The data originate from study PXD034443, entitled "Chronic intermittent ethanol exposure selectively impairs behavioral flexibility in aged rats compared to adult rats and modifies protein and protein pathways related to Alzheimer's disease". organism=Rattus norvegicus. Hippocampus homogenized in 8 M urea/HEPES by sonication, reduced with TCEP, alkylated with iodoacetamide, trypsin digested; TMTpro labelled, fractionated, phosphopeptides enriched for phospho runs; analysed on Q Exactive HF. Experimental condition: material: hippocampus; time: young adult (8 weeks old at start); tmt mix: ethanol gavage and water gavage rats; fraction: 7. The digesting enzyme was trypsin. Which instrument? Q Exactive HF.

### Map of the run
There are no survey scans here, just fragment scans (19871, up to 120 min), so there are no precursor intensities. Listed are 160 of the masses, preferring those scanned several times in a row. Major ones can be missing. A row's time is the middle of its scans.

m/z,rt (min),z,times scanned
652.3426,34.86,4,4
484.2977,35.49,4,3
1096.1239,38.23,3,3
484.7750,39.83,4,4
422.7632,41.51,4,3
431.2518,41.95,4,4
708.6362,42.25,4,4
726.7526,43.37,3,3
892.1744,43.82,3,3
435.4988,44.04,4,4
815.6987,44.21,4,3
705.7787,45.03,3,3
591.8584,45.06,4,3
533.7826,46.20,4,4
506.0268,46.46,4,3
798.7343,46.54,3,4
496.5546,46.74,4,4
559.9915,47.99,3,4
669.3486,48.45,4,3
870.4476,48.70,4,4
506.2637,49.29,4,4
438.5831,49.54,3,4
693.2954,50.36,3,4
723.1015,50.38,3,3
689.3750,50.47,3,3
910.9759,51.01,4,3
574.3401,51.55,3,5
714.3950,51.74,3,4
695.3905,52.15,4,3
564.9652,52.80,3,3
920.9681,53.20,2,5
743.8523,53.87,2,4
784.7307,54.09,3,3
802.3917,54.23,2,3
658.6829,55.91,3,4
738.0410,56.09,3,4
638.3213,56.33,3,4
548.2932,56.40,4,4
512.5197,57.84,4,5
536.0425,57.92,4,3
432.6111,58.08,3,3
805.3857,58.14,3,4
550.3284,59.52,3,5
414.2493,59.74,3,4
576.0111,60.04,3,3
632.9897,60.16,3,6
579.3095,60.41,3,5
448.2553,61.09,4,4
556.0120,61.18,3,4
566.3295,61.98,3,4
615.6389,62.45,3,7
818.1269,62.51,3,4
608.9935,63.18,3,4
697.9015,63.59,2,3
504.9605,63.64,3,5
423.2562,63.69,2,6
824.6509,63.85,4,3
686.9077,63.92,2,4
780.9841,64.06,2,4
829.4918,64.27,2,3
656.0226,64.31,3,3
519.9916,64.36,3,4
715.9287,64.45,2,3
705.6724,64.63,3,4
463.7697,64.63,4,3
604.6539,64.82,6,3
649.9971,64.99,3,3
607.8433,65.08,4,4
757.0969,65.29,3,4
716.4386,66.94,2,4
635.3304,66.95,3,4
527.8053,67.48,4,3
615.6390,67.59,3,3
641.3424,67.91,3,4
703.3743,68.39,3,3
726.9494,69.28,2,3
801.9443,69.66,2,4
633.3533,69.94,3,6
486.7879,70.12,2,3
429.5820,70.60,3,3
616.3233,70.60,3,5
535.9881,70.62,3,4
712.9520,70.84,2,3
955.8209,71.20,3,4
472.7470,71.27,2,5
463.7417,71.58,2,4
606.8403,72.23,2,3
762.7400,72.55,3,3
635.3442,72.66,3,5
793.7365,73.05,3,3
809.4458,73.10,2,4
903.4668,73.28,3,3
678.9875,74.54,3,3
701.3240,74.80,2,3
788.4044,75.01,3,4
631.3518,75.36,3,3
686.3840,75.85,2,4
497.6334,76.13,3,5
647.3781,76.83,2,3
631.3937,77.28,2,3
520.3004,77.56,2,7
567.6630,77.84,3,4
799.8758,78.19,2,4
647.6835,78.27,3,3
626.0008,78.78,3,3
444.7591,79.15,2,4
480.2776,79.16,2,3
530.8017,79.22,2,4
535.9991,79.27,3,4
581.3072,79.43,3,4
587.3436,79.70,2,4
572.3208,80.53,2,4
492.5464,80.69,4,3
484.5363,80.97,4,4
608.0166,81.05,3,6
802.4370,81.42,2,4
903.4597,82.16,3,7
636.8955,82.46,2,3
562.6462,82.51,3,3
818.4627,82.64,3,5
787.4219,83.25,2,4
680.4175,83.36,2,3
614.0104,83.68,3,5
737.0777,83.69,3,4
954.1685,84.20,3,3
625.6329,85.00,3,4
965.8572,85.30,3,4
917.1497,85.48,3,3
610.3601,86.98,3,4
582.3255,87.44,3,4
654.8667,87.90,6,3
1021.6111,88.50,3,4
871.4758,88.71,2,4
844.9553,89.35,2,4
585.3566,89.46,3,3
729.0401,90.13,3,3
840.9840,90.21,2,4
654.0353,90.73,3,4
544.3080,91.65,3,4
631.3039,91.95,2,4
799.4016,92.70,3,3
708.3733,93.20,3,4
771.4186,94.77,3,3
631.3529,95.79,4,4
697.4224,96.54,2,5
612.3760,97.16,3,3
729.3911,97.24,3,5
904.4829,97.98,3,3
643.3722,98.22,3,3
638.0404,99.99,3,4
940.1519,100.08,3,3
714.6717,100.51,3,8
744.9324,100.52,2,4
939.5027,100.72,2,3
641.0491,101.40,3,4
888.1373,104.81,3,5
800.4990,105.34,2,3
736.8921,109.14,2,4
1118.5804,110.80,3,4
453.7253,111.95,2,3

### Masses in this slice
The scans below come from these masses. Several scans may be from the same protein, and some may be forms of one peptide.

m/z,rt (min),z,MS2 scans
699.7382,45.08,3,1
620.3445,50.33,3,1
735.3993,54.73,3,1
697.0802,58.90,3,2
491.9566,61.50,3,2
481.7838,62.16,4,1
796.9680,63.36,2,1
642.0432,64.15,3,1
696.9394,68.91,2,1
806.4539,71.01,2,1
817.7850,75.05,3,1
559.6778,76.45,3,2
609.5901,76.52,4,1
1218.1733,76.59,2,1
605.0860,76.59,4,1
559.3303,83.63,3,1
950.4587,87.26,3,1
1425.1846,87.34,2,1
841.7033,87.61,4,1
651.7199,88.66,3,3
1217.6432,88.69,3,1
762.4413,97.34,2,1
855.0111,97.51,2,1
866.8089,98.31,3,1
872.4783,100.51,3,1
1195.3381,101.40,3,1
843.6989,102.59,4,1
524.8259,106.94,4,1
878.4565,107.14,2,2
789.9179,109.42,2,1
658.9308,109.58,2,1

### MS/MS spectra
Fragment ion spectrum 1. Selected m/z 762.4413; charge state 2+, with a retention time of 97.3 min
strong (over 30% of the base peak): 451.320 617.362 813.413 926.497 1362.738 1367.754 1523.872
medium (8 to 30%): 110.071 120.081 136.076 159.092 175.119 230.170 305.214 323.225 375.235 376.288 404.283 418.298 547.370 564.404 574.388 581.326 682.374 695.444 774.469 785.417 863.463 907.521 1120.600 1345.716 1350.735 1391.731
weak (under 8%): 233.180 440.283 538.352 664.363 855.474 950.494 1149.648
Labelled peaks: y1+ +R 175.119; y3+ +IS 375.235; y5+ +IE 617.362; y8+ +FAD 950.494; y10+ +GL 1120.600; b1+ +[+304.2071]-V 404.283; b3+ +GL 574.388; b6+ +FAD 907.521; b8+ +IE 1149.648; y7-H2O+ 785.417; a1+ 376.288; precursor+ 1523.872; immonium F 120.081; tag ion 305.214
Candidate: [+304.2071]-VGLFADIEISR (99%)

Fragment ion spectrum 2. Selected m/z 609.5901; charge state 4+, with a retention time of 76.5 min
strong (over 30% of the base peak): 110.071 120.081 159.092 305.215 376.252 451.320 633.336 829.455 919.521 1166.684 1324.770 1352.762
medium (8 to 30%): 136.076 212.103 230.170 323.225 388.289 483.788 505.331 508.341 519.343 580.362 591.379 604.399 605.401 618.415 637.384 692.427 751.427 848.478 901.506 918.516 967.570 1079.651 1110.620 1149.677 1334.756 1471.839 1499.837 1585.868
Labelled peaks: y1+ +K[+304.2071] 451.320; y2+ +E 580.362; y3+ +G 637.384; y4+ +N 751.427; y5+ +P 848.478; b3+ +[+304.2071]-DK[+304.2071]D 967.570; b5-H2O+ 1149.677; immonium F 120.081; immonium W 159.092; tag ion 305.215
Candidate: [+304.2071]-DK[+304.2071]DISWFSPNGEK[+304.2071] (99%)

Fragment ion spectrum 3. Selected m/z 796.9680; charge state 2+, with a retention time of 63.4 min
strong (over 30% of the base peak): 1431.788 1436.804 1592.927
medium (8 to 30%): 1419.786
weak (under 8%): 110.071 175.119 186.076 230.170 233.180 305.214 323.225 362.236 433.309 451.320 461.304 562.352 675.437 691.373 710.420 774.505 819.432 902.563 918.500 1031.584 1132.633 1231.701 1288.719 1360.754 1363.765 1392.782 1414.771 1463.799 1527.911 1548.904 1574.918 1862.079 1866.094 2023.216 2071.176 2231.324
Labelled peaks: y1+ +R 175.119; y6+ 691.373; y7+ +Q 819.432; y8+ +V 918.500; y9+ +I 1031.584; y10+ +T 1132.633; y11+ +V 1231.701; b1+ +[+304.2071]-G 362.236; b2+ +V 461.304; b3+ +T 562.352; b4+ +I 675.437; b5+ +V 774.505; b6+ +Q 902.563; a2+ 433.309; precursor+ 1592.927; tag ion 305.214
Candidate: [+304.2071]-GVTIVQSSQLTR (90%)

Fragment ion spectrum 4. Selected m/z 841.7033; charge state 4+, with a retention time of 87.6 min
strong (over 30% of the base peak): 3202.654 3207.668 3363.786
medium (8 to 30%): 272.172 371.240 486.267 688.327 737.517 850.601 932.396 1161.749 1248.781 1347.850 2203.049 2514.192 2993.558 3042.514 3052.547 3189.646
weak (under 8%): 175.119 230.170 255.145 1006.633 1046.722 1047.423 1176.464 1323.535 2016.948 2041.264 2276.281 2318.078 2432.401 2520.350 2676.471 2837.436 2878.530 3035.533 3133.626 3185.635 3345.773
Labelled peaks: y1+ +R 175.119; y2+ +P 272.172; y3+ +V 371.240; y4+ +D 486.267; y6+ +SD 688.327; y8+ +ED 932.396; y9+ +D 1047.423; y10+ +E 1176.464; y11+ +F 1323.535; y14+ +FNK[+304.2071] 2016.948; y16+ +SV 2203.049; y17+ +D 2318.078; y19+ +PV 2514.192; b1+ +[+304.2071]-K[+304.2071] 737.517; b2+ +L 850.601; b4+ +PV 1046.722; b5+ +D 1161.749; b6+ +S 1248.781; b7+ +V 1347.850; b10+ +FNK[+304.2071] 2041.264; b13+ +FED 2432.401; b15+ +ED 2676.471; b17+ +SD 2878.530; b18+ +D 2993.558; y2-NH3+ 255.145; precursor+ 3363.786
Candidate: [+304.2071]-K[+304.2071]LPVDSVFNK[+304.2071]FEDEDSDDVPR (99%)

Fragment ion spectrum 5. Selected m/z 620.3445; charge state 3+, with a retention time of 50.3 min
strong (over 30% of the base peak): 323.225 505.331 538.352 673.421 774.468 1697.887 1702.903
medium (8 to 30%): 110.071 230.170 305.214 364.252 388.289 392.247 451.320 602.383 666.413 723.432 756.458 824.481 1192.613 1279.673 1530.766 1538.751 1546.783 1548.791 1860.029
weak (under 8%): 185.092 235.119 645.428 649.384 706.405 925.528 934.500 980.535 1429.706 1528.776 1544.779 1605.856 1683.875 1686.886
Labelled peaks: y1+ +K[+304.2071] 451.320; y2+ +S 538.352; y3+ +Q 666.413; y4+ +G 723.432; y5+ +T 824.481; y6+ +T 925.528; b1+ +[+304.2071]-S 392.247; b2+ +L 505.331; b3+ +P 602.383; b4+ +A 673.421; b5+ +T 774.468; b6+ +C[+57.0215] 934.500; y3-NH3+ 649.384; y4-NH3+ 706.405; b5-H2O+ 756.458; a1+ 364.252; a4+ 645.428; tag ion 305.214
Candidate: [+304.2071]-SLPATC[+57.0215]TTGQSK[+304.2071] (99%)

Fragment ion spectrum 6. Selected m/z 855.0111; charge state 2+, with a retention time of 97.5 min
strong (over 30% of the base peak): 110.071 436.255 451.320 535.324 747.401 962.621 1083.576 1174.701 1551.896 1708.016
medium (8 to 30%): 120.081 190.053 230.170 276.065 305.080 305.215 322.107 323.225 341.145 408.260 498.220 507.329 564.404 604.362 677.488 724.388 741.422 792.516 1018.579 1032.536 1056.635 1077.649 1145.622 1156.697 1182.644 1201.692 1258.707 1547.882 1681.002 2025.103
Labelled peaks: y1+ +K[+304.2071] 451.320; y2+ +L 564.404; y3+ +I 677.488; y4+ +D 792.516; y6+ +GL 962.621; y7+ +N[+0.9840] 1077.649; y8+ +P 1174.701; b1+ +[+304.2071]-M 436.255; b2+ +V 535.324; b4+ +PN[+0.9840] 747.401; b7+ +GLD 1032.536; b8+ +I 1145.622; b9+ +L 1258.707; y8-H2O+ 1156.697; a1+ 408.260; a2+ 507.329; int PN[+0.9840]GLD 498.220; tag ion 305.215
Candidate: [+304.2071]-MVPN[+0.9840]GLDILK[+304.2071] (99%)

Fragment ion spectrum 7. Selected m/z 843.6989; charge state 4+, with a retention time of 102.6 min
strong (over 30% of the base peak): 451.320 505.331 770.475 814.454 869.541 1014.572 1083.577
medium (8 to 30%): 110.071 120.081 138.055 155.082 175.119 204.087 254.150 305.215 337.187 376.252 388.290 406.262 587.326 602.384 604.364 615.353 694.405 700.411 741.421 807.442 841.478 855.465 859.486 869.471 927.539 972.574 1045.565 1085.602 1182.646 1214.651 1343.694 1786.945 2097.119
Labelled peaks: y1+ +R 175.119; y5+ 587.326; y6+ +L 700.411; y7+ +N 814.454; y8+ +L 927.539; y9+ +S 1014.572; y10+ +A 1085.602; y11+ +E 1214.651; y12+ +E 1343.694; b1+ +[+304.2071]-T 406.262; b2+ +V 505.331; b3+ +P 602.384; b5+ +PA 770.475; b6+ +V 869.541; int PG 155.082; int VPG 254.150; int PGVTFL 615.353; immonium F 120.081; tag ion 305.215
Candidate: [+304.2071]-TVPPAVPGVTFLSGGQSEEEASLNLNAINR (90%)

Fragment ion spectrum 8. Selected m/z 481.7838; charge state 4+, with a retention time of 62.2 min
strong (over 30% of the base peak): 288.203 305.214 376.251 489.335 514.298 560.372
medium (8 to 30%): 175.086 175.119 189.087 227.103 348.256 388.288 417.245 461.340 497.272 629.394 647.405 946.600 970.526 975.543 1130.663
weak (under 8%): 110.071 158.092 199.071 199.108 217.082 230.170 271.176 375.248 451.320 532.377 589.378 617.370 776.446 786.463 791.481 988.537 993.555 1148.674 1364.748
Labelled peaks: y1+ +R 175.119; y2+ +I 288.203; y3+ +E 417.245; y4+ +P 514.298; y5+ +K[+304.2071] 946.600; y6+ +W[+15.9949] 1148.674; y8+ +SE 1364.748; b1+ +[+304.2071]-A 376.251; b2+ +L 489.335; b3+ +A 560.372; b4+ +S 647.405; b5+ +E 776.446; y1-NH3+ 158.092; y2-NH3+ 271.176; y4-NH3+ 497.272; y6-H2O+ 1130.663; b4-H2O+ 629.394; a1+ 348.256; a2+ 461.340; a3+ 532.377; int SE-CO 189.087; int SE-H2O 199.071; int PE-CO 199.108; int SE 217.082; int PE 227.103; tag ion 305.214
Candidate: [+304.2071]-ALASEW[+15.9949]K[+304.2071]PEIR (90%)

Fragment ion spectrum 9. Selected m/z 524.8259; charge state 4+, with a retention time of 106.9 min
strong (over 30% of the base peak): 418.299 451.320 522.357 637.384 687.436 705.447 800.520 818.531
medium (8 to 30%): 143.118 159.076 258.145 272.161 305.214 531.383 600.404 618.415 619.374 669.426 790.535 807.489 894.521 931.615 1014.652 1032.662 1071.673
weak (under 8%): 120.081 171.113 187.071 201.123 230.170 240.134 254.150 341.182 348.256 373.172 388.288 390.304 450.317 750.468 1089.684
Labelled peaks: y1+ +K[+304.2071] 451.320; y2+ +A 522.357; y3+ +D 637.384; y4+ +L 750.468; y5+ +G 807.489; y6+ +S 894.521; b1+ +[+304.2071]-I 418.299; b2+ +I 531.383; b3+ +S 618.415; b4+ +S 705.447; b5+ +L 818.531; b6+ +I 931.615; b7+ +T 1032.662; b8+ +G 1089.684; y3-H2O+ 619.374; b3-H2O+ 600.404; b4-H2O+ 687.436; b5-H2O+ 800.520; b7-H2O+ 1014.652; b8-H2O+ 1071.673; a1+ 390.304; a5+ 790.535; int GL-CO 143.118; int TG 159.076; int GL 171.113; int DA 187.071; int IS 201.123; int GLS-H2O 240.134; int ITG-H2O 254.150; int GLS 258.145; int ITG 272.161; int SGLD 373.172; tag ion 305.214
Candidate: [+304.2071]-IISSLITGLSGLDAK[+304.2071] (99%)

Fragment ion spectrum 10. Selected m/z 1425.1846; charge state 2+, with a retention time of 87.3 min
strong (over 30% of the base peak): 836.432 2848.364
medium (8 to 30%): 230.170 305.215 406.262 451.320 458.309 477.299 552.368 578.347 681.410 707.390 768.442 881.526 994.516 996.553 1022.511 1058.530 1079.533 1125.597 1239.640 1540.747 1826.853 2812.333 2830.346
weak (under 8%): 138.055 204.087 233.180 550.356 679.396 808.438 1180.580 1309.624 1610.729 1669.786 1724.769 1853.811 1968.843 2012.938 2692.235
Labelled peaks: y1+ +K[+304.2071] 451.320; y2+ +T 552.368; y3+ +E 681.410; y4+ +S 768.442; y5+ +L 881.526; y6+ +D 996.553; y7+ +E 1125.597; y8+ +N 1239.640; y10+ +DW 1540.747; y11+ +E 1669.786; b1+ +[+304.2071]-T 406.262; b2+ +A 477.299; b3+ +T 578.347; b4+ +E 707.390; b5+ +E 836.432; b6+ +W 1022.511; b7+ +G 1079.533; b8+ +T 1180.580; b9+ +E 1309.624; b11+ +DW 1610.729; b12+ +N 1724.769; b13+ +E 1853.811; b14+ +D 1968.843; a3+ 550.356; a4+ 679.396; a5+ 808.438; a6+ 994.516; tag ion 305.215
Candidate: [+304.2071]-TATEEWGTEDWNEDLSETK[+304.2071] (98%)

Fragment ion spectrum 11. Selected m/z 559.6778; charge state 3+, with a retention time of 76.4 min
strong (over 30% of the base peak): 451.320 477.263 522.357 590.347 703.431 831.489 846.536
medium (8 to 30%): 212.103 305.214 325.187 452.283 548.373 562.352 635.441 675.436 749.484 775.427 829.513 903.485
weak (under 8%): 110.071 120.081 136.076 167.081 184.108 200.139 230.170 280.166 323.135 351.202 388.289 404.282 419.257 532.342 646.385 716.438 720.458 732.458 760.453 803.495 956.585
Labelled peaks: y1+ +K[+304.2071] 451.320; y2+ +A 522.357; y3+ +L 635.441; y4+ +N 749.484; y5+ +P 846.536; b2+ +[+304.2071]-GD 477.263; b3+ +L 590.347; b4+ +I 703.431; b5+ +Q 831.489; y4-NH3+ 732.458; y5-NH3+ 829.513; a3+ 562.352; a4+ 675.436; a5+ 803.495; int PN-CO 184.108; int PN 212.103; int PNL 325.187; tag ion 305.214
Candidate: [+304.2071]-GDLIQPNLAK[+304.2071] (99%)

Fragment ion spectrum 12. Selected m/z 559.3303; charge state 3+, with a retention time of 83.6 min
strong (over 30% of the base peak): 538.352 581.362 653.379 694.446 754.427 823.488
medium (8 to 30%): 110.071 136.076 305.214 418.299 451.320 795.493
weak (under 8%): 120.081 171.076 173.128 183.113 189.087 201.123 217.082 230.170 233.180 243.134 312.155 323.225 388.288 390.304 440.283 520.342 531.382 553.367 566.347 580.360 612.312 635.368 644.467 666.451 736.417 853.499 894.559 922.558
Labelled peaks: y1+ +K[+304.2071] 451.320; y2+ +S 538.352; y3+ +D 653.379; y4+ +T 754.427; y5+ +V 853.499; b1+ +[+304.2071]-L 418.299; b2+ +Y 581.362; b3+ +L 694.446; b4+ +E 823.488; b5+ +V 922.558; y2-H2O+ 520.342; y3-H2O+ 635.368; y4-H2O+ 736.417; a1+ 390.304; a2+ 553.367; a3+ 666.451; a4+ 795.493; a5+ 894.559; int VT-CO 173.128; int VT-H2O 183.113; int TD-CO 189.087; int VT 201.123; int TD 217.082; int LE 243.134; immonium Y 136.076; tag ion 305.214
Candidate: [+304.2071]-LYLEVTDSK[+304.2071] (99%)

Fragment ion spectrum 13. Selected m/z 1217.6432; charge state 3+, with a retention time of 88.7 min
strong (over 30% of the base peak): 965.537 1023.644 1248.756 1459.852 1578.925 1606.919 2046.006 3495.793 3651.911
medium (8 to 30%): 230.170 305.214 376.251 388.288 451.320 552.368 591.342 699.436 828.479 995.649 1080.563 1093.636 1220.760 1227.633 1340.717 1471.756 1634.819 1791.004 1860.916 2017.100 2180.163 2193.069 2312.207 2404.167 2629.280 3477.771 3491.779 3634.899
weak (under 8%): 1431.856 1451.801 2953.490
Labelled peaks: y1+ +K[+304.2071] 451.320; y2+ +T 552.368; y3+ +F 699.436; y4+ +E 828.479; y5+ +H 965.537; y6+ +D 1080.563; y7+ +F 1227.633; y8+ +I 1340.717; y9+ +M 1471.756; y10+ +Y 1634.819; y12+ +PE 1860.916; b1+ +[+304.2071]-A 376.251; b3+ +SQ 591.342; b4+ +K[+304.2071] 1023.644; b6+ +PQ 1248.756; b8+ +PN 1459.852; b9+ +F 1606.919; b11+ +PS 1791.004; b13+ +PE 2017.100; b14+ +Y 2180.163; a4+ 995.649; a6+ 1220.760; a8+ 1431.856; a9+ 1578.925; tag ion 305.214
Candidate: [+304.2071]-ASQK[+304.2071]PQPNFPSPEYMIFDHEFTK[+304.2071] (99%)

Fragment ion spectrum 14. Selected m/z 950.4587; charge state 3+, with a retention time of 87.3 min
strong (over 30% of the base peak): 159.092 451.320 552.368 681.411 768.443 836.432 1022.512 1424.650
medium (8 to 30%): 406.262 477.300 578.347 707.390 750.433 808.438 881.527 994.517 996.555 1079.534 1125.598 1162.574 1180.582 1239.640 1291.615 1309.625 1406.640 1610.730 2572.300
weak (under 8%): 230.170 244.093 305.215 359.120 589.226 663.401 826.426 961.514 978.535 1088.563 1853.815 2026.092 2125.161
Same neutral mass as scan 10, at another charge and at about the same time. Recurring here: scan 10's y1+, y2+, y3+, y4+, y5+, y6+, y7+ and y8+.
Labelled peaks: y1+ +K[+304.2071] 451.320; y2+ +T 552.368; y3+ +E 681.411; y4+ +S 768.443; y5+ +L 881.527; y6+ +D 996.555; y7+ +E 1125.598; y8+ +N 1239.640; b1+ +[+304.2071]-T 406.262; b2+ +A 477.300; b3+ +T 578.347; b4+ +E 707.390; b5+ +E 836.432; b6+ +W 1022.512; b7+ +G 1079.534; b8+ +T 1180.582; b9+ +E 1309.625; b10+ +D 1424.650; b11+ +W 1610.730; b13+ +NE 1853.815; y3-H2O+ 663.401; y4-H2O+ 750.433; y6-H2O+ 978.535; b8-H2O+ 1162.574; b9-H2O+ 1291.615; b10-H2O+ 1406.640; a5+ 808.438; a6+ 994.517; int NE 244.093; int NED 359.120; immonium W 159.092; tag ion 305.215
Candidate: [+304.2071]-TATEEWGTEDWNEDLSETK[+304.2071] (99%)

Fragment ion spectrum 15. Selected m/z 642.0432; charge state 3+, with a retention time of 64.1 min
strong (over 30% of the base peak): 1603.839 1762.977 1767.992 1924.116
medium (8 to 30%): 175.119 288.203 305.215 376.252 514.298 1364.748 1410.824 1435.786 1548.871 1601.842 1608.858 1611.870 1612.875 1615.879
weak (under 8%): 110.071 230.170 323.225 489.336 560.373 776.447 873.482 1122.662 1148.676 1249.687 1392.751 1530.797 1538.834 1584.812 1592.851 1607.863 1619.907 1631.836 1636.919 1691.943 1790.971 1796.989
Same neutral mass as scan 8, in a different charge state, but 2 min later. Shared peaks include scan 8's b2+, b3+, b5+, y1+, y2+, y4+, y6+ and y8+.
Labelled peaks: y1+ +R 175.119; y2+ +I 288.203; y4+ +PE 514.298; y6+ +W[+15.9949]K[+304.2071] 1148.676; y8+ +SE 1364.748; y9+ +A 1435.786; y10+ +L 1548.871; b1+ +[+304.2071]-A 376.252; b2+ +L 489.336; b3+ +A 560.373; b5+ +SE 776.447; b7+ +W[+15.9949]K[+304.2071] 1410.824; b9+ +PE 1636.919; precursor+ 1924.116; tag ion 305.215
Candidate: [+304.2071]-ALASEW[+15.9949]K[+304.2071]PEIR (90%)

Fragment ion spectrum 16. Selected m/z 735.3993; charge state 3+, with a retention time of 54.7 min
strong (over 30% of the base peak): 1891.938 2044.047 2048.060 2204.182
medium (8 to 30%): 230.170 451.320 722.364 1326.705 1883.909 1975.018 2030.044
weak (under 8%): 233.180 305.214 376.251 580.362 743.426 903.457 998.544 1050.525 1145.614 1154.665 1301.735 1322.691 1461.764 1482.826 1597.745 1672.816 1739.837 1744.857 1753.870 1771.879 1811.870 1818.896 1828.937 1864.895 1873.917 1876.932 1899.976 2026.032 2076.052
Labelled peaks: y1+ +K[+304.2071] 451.320; y2+ +E 580.362; y3+ +Y 743.426; y4+ +C[+57.0215] 903.457; y5+ +F 1050.525; y6+ +K[+304.2071] 1482.826; y10+ 1828.937; b1+ +[+304.2071]-A 376.251; b5+ 722.364; b6+ +K[+304.2071] 1154.665; b7+ +F 1301.735; b8+ +C[+57.0215] 1461.764; b10+ +YE 1753.870; precursor+ 2204.182; tag ion 305.214
Candidate: [+304.2071]-ASGSDK[+304.2071]FC[+57.0215]YEK[+304.2071] (99%)

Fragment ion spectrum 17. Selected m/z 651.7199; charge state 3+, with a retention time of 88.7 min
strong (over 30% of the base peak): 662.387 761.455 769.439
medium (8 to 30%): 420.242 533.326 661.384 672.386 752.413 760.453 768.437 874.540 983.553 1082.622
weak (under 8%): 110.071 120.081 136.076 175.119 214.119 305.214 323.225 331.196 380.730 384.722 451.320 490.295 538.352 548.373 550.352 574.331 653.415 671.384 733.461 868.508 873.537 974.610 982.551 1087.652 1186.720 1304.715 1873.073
Labelled peaks: y1+ +R 175.119; y5+ 574.331; y6+ +P 671.384; y7+ +P 768.437; y7++ 384.722; b1+ +[+304.2071]-D 420.242; b2+ +I 533.326; b3+ +Q 661.384; b4+ +V 760.453; b5+ +I 873.537; tag ion 305.214
Candidate: [+304.2071]-DIQVIVNVPPTVQAR (99%)

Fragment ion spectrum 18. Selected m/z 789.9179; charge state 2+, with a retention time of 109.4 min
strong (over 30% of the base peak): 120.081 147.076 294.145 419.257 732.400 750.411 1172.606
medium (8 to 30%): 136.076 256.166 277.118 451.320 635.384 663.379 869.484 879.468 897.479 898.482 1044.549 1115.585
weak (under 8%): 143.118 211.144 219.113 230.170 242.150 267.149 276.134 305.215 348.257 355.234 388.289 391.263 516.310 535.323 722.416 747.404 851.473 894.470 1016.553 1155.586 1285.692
Labelled peaks: y1+ +Q 147.076; y2+ +F 294.145; b1+ +[+304.2071]-N 419.257; b2+ +P 516.310; b3+ +F 663.379; b4+ +S 750.411; b5+ +F 897.479; b6+ +F 1044.549; b7+ +A 1115.585; b8+ +G 1172.606; b9+ +I 1285.692; y2-H2O+ 276.134; y2-NH3+ 277.118; b4-H2O+ 732.400; b5-H2O+ 879.468; b8-NH3+ 1155.586; a1+ 391.263; a3+ 635.384; a4+ 722.416; a5+ 869.484; a6+ 1016.553; int FA 219.113; int AGI 242.150; immonium F 120.081; tag ion 305.215; b5+ isotope 898.482
Candidate: [+304.2071]-NPFSFFAGIFQ (99%)

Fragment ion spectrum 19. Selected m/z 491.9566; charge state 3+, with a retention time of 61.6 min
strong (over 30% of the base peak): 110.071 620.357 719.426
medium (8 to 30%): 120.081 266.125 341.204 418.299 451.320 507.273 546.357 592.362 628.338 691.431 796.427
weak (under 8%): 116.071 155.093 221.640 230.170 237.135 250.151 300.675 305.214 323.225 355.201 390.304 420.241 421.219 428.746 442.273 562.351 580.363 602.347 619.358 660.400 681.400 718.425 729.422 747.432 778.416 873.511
Labelled peaks: y1+ +K[+304.2071] 451.320; y2+ +E 580.363; b1+ +[+304.2071]-I 418.299; b2+ +Q 546.357; b3+ +N 660.400; b4+ +S 747.432; y2-H2O+ 562.351; b4-H2O+ 729.422; a1+ 390.304; immonium F 120.081; tag ion 305.214
Candidate: [+304.2071]-IQNSFEK[+304.2071] (90%)

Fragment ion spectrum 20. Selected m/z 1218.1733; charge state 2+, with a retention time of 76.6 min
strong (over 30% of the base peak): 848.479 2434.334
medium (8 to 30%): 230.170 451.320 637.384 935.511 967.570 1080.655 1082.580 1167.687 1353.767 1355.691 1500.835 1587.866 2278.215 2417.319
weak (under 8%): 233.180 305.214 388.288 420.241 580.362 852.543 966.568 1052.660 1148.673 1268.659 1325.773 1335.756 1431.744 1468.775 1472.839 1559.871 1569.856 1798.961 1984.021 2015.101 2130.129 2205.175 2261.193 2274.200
The same neutral mass as scan 2, at another charge and at about the same time. Recurring here: that scan's b3+, y1+, y2+, y3+ and y5+.
Labelled peaks: y1+ +K[+304.2071] 451.320; y2+ +E 580.362; y3+ +G 637.384; y5+ +PN 848.479; y6+ +S 935.511; y7+ +F 1082.580; y8+ +W 1268.659; y9+ +S 1355.691; y10+ +I 1468.775; b1+ +[+304.2071]-D 420.241; b2+ +K[+304.2071] 852.543; b3+ +D 967.570; b4+ +I 1080.655; b5+ +S 1167.687; b6+ +W 1353.767; b7+ +F 1500.835; b8+ +S 1587.866; b10+ +PN 1798.961; b6-H2O+ 1335.756; b8-H2O+ 1569.856; a4+ 1052.660; a6+ 1325.773; a7+ 1472.839; a8+ 1559.871; tag ion 305.214
Candidate: [+304.2071]-DK[+304.2071]DISWFSPNGEK[+304.2071] (99%)

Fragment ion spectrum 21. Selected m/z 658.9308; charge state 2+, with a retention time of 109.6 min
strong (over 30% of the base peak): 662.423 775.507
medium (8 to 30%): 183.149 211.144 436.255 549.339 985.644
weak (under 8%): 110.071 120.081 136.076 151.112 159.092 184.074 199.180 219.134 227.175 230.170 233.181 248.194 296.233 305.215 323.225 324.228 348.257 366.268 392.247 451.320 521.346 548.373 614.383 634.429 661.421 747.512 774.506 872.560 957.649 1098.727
Labelled peaks: y2+ +IS 219.134; b1+ +[+304.2071]-M 436.255; b2+ +L 549.339; b3+ +I 662.423; b4+ +L 775.507; b5+ +P 872.560; b6+ +L 985.644; b7+ +I 1098.727; a2+ 521.346; a3+ 634.429; a4+ 747.512; a6+ 957.649; int LP-CO 183.149; int LI-CO 199.180; int LP 211.144; int LI 227.175; int ILP 324.228; tag ion 305.215
Candidate: [+304.2071]-MLILPLIIS (99%)

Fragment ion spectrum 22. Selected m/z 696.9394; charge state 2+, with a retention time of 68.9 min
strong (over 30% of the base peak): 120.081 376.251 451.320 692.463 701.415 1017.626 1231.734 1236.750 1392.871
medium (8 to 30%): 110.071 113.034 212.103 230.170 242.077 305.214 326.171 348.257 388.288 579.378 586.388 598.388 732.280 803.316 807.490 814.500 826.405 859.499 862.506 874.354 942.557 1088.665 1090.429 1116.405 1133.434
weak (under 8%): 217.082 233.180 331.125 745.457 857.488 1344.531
Labelled peaks: y1+ +K[+304.2071] 451.320; y2+ +Q 579.378; y3+ +I 692.463; y4+ +D 807.490; y6+ +PL 1017.626; b1+ +[+304.2071]-A 376.251; b3+ +PL 586.388; b4+ +D 701.415; b5+ +I 814.500; b6+ +Q 942.557; a1+ 348.257; precursor+ 1392.871; int PLD 326.171; tag ion 305.214
Candidate: [+304.2071]-APLDIQK[+304.2071] (99%)

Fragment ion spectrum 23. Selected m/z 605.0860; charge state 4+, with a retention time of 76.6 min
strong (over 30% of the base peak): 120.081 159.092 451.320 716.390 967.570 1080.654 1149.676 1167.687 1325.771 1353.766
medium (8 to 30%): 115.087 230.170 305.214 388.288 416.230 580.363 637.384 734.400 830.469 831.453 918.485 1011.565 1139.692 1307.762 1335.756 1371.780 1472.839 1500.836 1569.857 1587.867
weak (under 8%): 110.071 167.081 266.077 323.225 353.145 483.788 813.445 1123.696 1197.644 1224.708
Labelled peaks: nothing assigned
Candidate: not identified

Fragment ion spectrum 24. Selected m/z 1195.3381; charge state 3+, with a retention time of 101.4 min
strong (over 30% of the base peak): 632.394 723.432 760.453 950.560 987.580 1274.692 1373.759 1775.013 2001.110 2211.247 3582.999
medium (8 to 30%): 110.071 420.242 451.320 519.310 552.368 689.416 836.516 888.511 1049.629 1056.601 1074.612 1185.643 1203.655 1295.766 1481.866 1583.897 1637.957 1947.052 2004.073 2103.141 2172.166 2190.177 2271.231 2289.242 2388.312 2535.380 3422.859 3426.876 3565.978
Labelled peaks: y1+ +K[+304.2071] 451.320; y2+ +T 552.368; y4+ +GN 723.432; y5+ +L 836.516; y6+ +N 950.560; y7+ +V 1049.629; y9+ +VF 1295.766; y11+ +SV 1481.866; y13+ +GV 1637.957; y14+ +H 1775.013; y16+ +PE 2001.110; y18+ +PL 2211.247; b1+ +[+304.2071]-D 420.242; b2+ +V 519.310; b3+ +L 632.394; b4+ +G 689.416; b5+ +A 760.453; b6+ +Q 888.511; b7+ +V 987.580; b8+ +S 1074.612; b9+ +E 1203.655; b10+ +A 1274.692; b11+ +V 1373.759; b13+ +PL 1583.897; b16+ +PEH 1947.052; b17+ +G 2004.073; b18+ +V 2103.141; b19+ +S 2190.177; b20+ +V 2289.242; b21+ +V 2388.312; b22+ +F 2535.380; b8-H2O+ 1056.601; b9-H2O+ 1185.643; b19-H2O+ 2172.166; b20-H2O+ 2271.231; immonium H 110.071
Candidate: [+304.2071]-DVLGAQVSEAVPLPEHGVSVVFVNLGNTK[+304.2071] (99%)

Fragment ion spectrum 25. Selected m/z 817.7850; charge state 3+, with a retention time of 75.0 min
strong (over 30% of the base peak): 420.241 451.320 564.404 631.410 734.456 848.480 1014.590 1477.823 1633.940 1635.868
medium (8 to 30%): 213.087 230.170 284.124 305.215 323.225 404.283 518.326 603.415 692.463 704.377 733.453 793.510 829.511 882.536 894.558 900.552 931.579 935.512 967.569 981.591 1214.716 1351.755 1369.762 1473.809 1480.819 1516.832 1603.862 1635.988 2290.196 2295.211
Relative to scan 20, the neutral mass is about 16.00 Da heavier. Recurring here: that scan's b1+, b3+, y1+, y5+ and y6+. Shifted by that mass: that scan's b6+ to 1369.762, b7+ to 1516.832, b8+ to 1603.862.
Labelled peaks: y1+ +K[+304.2071] 451.320; y5+ 848.480; y6+ +S 935.512; b1+ +[+304.2071]-D 420.241; b3+ +K[+304.2071]D 967.569; b6+ +ISW[+15.9949] 1369.762; b7+ +F 1516.832; b8+ +S 1603.862; b6-H2O+ 1351.755; tag ion 305.215
Candidate: [+304.2071]-DK[+304.2071]DISW[+15.9949]FSPNGEK[+304.2071] (70%)

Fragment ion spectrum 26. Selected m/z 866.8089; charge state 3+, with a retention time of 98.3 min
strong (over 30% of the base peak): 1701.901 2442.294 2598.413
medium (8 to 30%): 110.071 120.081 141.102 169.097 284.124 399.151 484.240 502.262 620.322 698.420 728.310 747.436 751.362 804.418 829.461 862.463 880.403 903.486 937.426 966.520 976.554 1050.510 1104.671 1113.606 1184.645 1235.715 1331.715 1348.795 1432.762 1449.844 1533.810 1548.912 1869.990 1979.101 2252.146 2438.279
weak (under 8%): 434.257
Labelled peaks: y4+ 502.262; y7+ +GLK[+304.2071] 1104.671; y8+ +M 1235.715; y9+ +I 1348.795; y10+ +T 1449.844; y11+ +V 1548.912; y15+ 1979.101; b1+ +[+304.2071]-E 434.257; b3+ +AN[+0.9840] 620.322; b4+ +M 751.362; b5+ +E 880.403; b6+ +G 937.426; b7+ +I 1050.510; precursor+ 2598.413
Candidate: [+304.2071]-EAN[+0.9840]MEGIVTIMGLK[+304.2071]PETR (98%)

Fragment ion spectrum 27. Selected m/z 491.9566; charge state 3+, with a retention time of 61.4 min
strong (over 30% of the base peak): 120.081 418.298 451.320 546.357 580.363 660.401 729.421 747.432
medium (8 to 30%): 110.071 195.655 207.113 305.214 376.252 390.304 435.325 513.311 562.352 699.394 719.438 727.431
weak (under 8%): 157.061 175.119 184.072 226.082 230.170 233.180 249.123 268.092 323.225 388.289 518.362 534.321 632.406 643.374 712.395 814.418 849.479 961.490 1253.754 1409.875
The same precursor as scan 19 and at about the same time. Shared peaks include that scan's b1+, b2+, b3+, b4+, y1+ and y2+.
Labelled peaks: y1+ +K[+304.2071] 451.320; y2+ +E 580.363; y3+ +F 727.431; b1+ +[+304.2071]-I 418.298; b2+ +Q 546.357; b3+ +N 660.401; b4+ +S 747.432; y2-H2O+ 562.352; b3-NH3+ 643.374; b4-H2O+ 729.421; a1+ 390.304; a2+ 518.362; a3+ 632.406; a4+ 719.438; immonium F 120.081; tag ion 305.214
Candidate: [+304.2071]-IQNSFEK[+304.2071] (99%)

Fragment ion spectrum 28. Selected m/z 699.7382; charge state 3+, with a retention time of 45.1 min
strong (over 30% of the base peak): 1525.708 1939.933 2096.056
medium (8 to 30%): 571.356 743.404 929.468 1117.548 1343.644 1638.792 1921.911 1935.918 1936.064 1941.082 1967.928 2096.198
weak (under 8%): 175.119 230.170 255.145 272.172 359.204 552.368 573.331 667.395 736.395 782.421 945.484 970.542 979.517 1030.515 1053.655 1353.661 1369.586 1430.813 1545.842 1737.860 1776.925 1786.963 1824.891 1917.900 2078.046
Labelled peaks: y2+ +TK[+304.2071] 552.368; y3+ +D 667.395; y4+ +D 782.421; y5+ +Y 945.484; b4+ 1053.655; b7+ +VYD 1430.813; b8+ +D 1545.842
Candidate: [+304.2071]-K[+304.2071]TQSVYDDTK[+304.2071] (90%)

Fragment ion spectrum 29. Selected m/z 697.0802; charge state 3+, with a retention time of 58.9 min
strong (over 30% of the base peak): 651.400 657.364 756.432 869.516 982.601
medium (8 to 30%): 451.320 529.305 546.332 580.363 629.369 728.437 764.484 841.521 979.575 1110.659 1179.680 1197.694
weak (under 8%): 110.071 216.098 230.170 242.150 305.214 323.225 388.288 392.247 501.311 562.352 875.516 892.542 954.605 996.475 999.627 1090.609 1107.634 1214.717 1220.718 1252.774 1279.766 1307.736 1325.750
Labelled peaks: y1+ +K[+304.2071] 451.320; y2+ +E 580.363; y3+ +A 651.400; y4+ +L 764.484; y5+ +Q 892.542; y6+ +S 979.575; y7+ +Q 1107.634; y8+ +L 1220.718; b1+ +[+304.2071]-S 392.247; b2+ +H 529.305; b3+ +Q 657.364; b4+ +V 756.432; b5+ +L 869.516; b6+ +L 982.601; b7+ +Q 1110.659; b8+ +S 1197.694; b9+ +Q 1325.750; y2-H2O+ 562.352; y5-NH3+ 875.516; y7-NH3+ 1090.609; b8-H2O+ 1179.680; b9-H2O+ 1307.736; a2+ 501.311; a3+ 629.369; a4+ 728.437; a5+ 841.521; a6+ 954.605; int QS 216.098; int LQ 242.150; immonium H 110.071; tag ion 305.214
Candidate: [+304.2071]-SHQVLLQSQLAEK[+304.2071] (99%)

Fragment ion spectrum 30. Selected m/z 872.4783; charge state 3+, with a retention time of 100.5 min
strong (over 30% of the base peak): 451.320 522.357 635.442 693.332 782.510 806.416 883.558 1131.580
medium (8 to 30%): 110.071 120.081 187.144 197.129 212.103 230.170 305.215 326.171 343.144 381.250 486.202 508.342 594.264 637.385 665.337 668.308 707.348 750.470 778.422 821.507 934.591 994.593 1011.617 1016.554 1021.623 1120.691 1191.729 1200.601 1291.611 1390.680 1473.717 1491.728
Labelled peaks: y1+ +K[+304.2071] 451.320; y2+ +A 522.357; y3+ +L 635.442; y4+ +F 782.510; y5+ +T 883.558; y6+ +Q 1011.617; b6+ 594.264; b7+ +V 693.332; b8+ +L 806.416; b10+ +PL 1016.554; b11+ +D 1131.580; b12+ +C[+57.0215] 1291.611; b13+ +V 1390.680; b14+ +T 1491.728; y6-NH3+ 994.593; b14-H2O+ 1473.717; a7+ 665.337; a8+ 778.422; int PLD 326.171; int PLDC[+57.0215] 486.202; immonium H 110.071; immonium F 120.081; tag ion 305.215
Candidate: VGADNHVLPLDC[+57.0215]VTLQTFLAK[+304.2071] (99%)

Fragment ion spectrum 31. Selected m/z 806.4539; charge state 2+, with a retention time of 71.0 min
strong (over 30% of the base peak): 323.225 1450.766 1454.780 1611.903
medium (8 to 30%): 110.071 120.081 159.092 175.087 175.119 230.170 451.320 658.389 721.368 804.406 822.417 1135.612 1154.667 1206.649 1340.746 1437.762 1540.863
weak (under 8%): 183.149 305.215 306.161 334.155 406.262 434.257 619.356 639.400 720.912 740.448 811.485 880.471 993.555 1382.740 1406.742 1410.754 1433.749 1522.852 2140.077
Labelled peaks: y1+ +R 175.119; y5+ 619.356; y11+ 1135.612; y12+ +A 1206.649; b1+ +[+304.2071]-T 406.262; b7+ 880.471; b8+ +L 993.555; precursor+ 1611.903; immonium F 120.081; tag ion 305.215
Candidate: [+304.2071]-TASSAGTLPVTFR (85%)

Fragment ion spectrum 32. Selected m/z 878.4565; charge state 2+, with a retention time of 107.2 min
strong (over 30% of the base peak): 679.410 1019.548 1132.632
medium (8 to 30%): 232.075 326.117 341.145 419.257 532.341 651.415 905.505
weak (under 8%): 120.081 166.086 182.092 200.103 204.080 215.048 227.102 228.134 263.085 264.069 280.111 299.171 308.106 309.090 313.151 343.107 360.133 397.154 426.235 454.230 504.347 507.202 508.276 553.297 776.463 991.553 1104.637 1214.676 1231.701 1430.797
Labelled peaks: y1+ +F 166.086; y2+ +C[+57.0215] 326.117; y3+ +A 397.154; b1+ +[+304.2071]-N 419.257; b2+ +L 532.341; b3+ +F 679.410; b4+ +P 776.463; b5+ +E 905.505; b6+ +N 1019.548; b7+ +L 1132.632; b8+ +V 1231.701; b10+ +QA 1430.797; y2-H2O+ 308.106; y4-H2O+ 507.202; b8-NH3+ 1214.676; a2+ 504.347; a3+ 651.415; a6+ 991.553; a7+ 1104.637; int QA 200.103; int AC[+57.0215]-CO 204.080; int PE 227.102; int NL 228.134; int AC[+57.0215] 232.075; int VQA 299.171; int PEN 341.145; int QAC[+57.0215] 360.133; int PENL 454.230; int PENLV 553.297; immonium F 120.081
Candidate: [+304.2071]-NLFPENLVQAC[+57.0215]F (99%)

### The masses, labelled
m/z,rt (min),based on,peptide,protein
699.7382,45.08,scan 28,[+304.2071]-K[+304.2071]TQSVYDDTK[+304.2071],Slc1a2
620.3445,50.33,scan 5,[+304.2071]-SLPATC[+57.0215]TTGQSK[+304.2071],Osbpl6
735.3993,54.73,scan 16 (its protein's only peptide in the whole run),[+304.2071]-ASGSDK[+304.2071]FC[+57.0215]YEK[+304.2071],Adam23 (rests on one peptide)
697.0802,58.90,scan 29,[+304.2071]-SHQVLLQSQLAEK[+304.2071],Uso1
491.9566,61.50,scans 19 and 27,[+304.2071]-IQNSFEK[+304.2071],Agl
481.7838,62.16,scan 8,[+304.2071]-ALASEW[+15.9949]K[+304.2071]PEIR,Ncam1
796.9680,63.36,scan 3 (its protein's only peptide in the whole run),[+304.2071]-GVTIVQSSQLTR,Fbxo10 (rests on one peptide)
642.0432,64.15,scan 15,[+304.2071]-ALASEW[+15.9949]K[+304.2071]PEIR,Ncam1
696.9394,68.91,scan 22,[+304.2071]-APLDIQK[+304.2071],Osbpl6
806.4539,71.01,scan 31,[+304.2071]-TASSAGTLPVTFR,Slc1a2
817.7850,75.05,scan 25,[+304.2071]-DK[+304.2071]DISW[+15.9949]FSPNGEK[+304.2071] (uncertain),"Ncam1, if the peptide is right"
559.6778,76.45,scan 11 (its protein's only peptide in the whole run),[+304.2071]-GDLIQPNLAK[+304.2071],Dipk1b (rests on one peptide)
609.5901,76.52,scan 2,[+304.2071]-DK[+304.2071]DISWFSPNGEK[+304.2071],Ncam1
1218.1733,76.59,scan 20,[+304.2071]-DK[+304.2071]DISWFSPNGEK[+304.2071],Ncam1
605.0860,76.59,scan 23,unlabelled,-
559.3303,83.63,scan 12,[+304.2071]-LYLEVTDSK[+304.2071],Uso1
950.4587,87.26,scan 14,[+304.2071]-TATEEWGTEDWNEDLSETK[+304.2071],Ubap2l
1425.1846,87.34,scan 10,[+304.2071]-TATEEWGTEDWNEDLSETK[+304.2071],Ubap2l
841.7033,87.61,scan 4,[+304.2071]-K[+304.2071]LPVDSVFNK[+304.2071]FEDEDSDDVPR,Rbm25
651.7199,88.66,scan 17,[+304.2071]-DIQVIVNVPPTVQAR,Ncam1
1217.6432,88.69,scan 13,[+304.2071]-ASQK[+304.2071]PQPNFPSPEYMIFDHEFTK[+304.2071],Uso1
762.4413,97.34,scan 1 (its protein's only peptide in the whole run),[+304.2071]-VGLFADIEISR,Pls1 (rests on one peptide)
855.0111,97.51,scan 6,[+304.2071]-MVPN[+0.9840]GLDILK[+304.2071],Agl
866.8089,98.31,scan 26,[+304.2071]-EAN[+0.9840]MEGIVTIMGLK[+304.2071]PETR,Ncam1
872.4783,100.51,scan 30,VGADNHVLPLDC[+57.0215]VTLQTFLAK[+304.2071],Agl
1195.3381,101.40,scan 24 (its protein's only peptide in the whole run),[+304.2071]-DVLGAQVSEAVPLPEHGVSVVFVNLGNTK[+304.2071],Mcee (rests on one peptide)
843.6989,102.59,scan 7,[+304.2071]-TVPPAVPGVTFLSGGQSEEEASLNLNAINR,Aldoc
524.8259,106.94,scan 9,[+304.2071]-IISSLITGLSGLDAK[+304.2071],Slc1a2
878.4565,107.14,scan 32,[+304.2071]-NLFPENLVQAC[+57.0215]F,Slc1a2
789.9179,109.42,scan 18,[+304.2071]-NPFSFFAGIFQ,Slc1a2
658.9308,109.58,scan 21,[+304.2071]-MLILPLIIS,Slc1a2

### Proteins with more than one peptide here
- Scans 2, 8, 15, 17, 20 and 26: 4 peptides of Neural cell adhesion molecule 1 (Ncam1, P13596). These scans cover residues 49-61, 203-217, 565-582 and 651-661 of its 858 residues. Scan 25 may belong here too.
- Scans 5 and 22: 2 peptides of Oxysterol-binding protein (Osbpl6, D4A0F3). These scans cover residues 121-127 and 236-247 of its 967 residues.
- Scans 6, 19, 27 and 30: 3 peptides of Glycogen debranching enzyme (Agl, A6HVA9). These scans cover residues 115-135, 1167-1176 and 1331-1337 of its 1532 residues.
- Scans 9, 18, 21, 28, 31 and 32: 6 peptides of Excitatory amino acid transporter 2 (Slc1a2, P31596). These scans cover residues 91-111, 174-185, 342-352, 360-372 and 517-526 of its 573 residues.
- Scans 12, 13 and 29: 3 peptides of General vesicular transport factor p115 (Uso1, P41542). These scans cover residues 593-615, 744-756 and 895-903 of its 959 residues.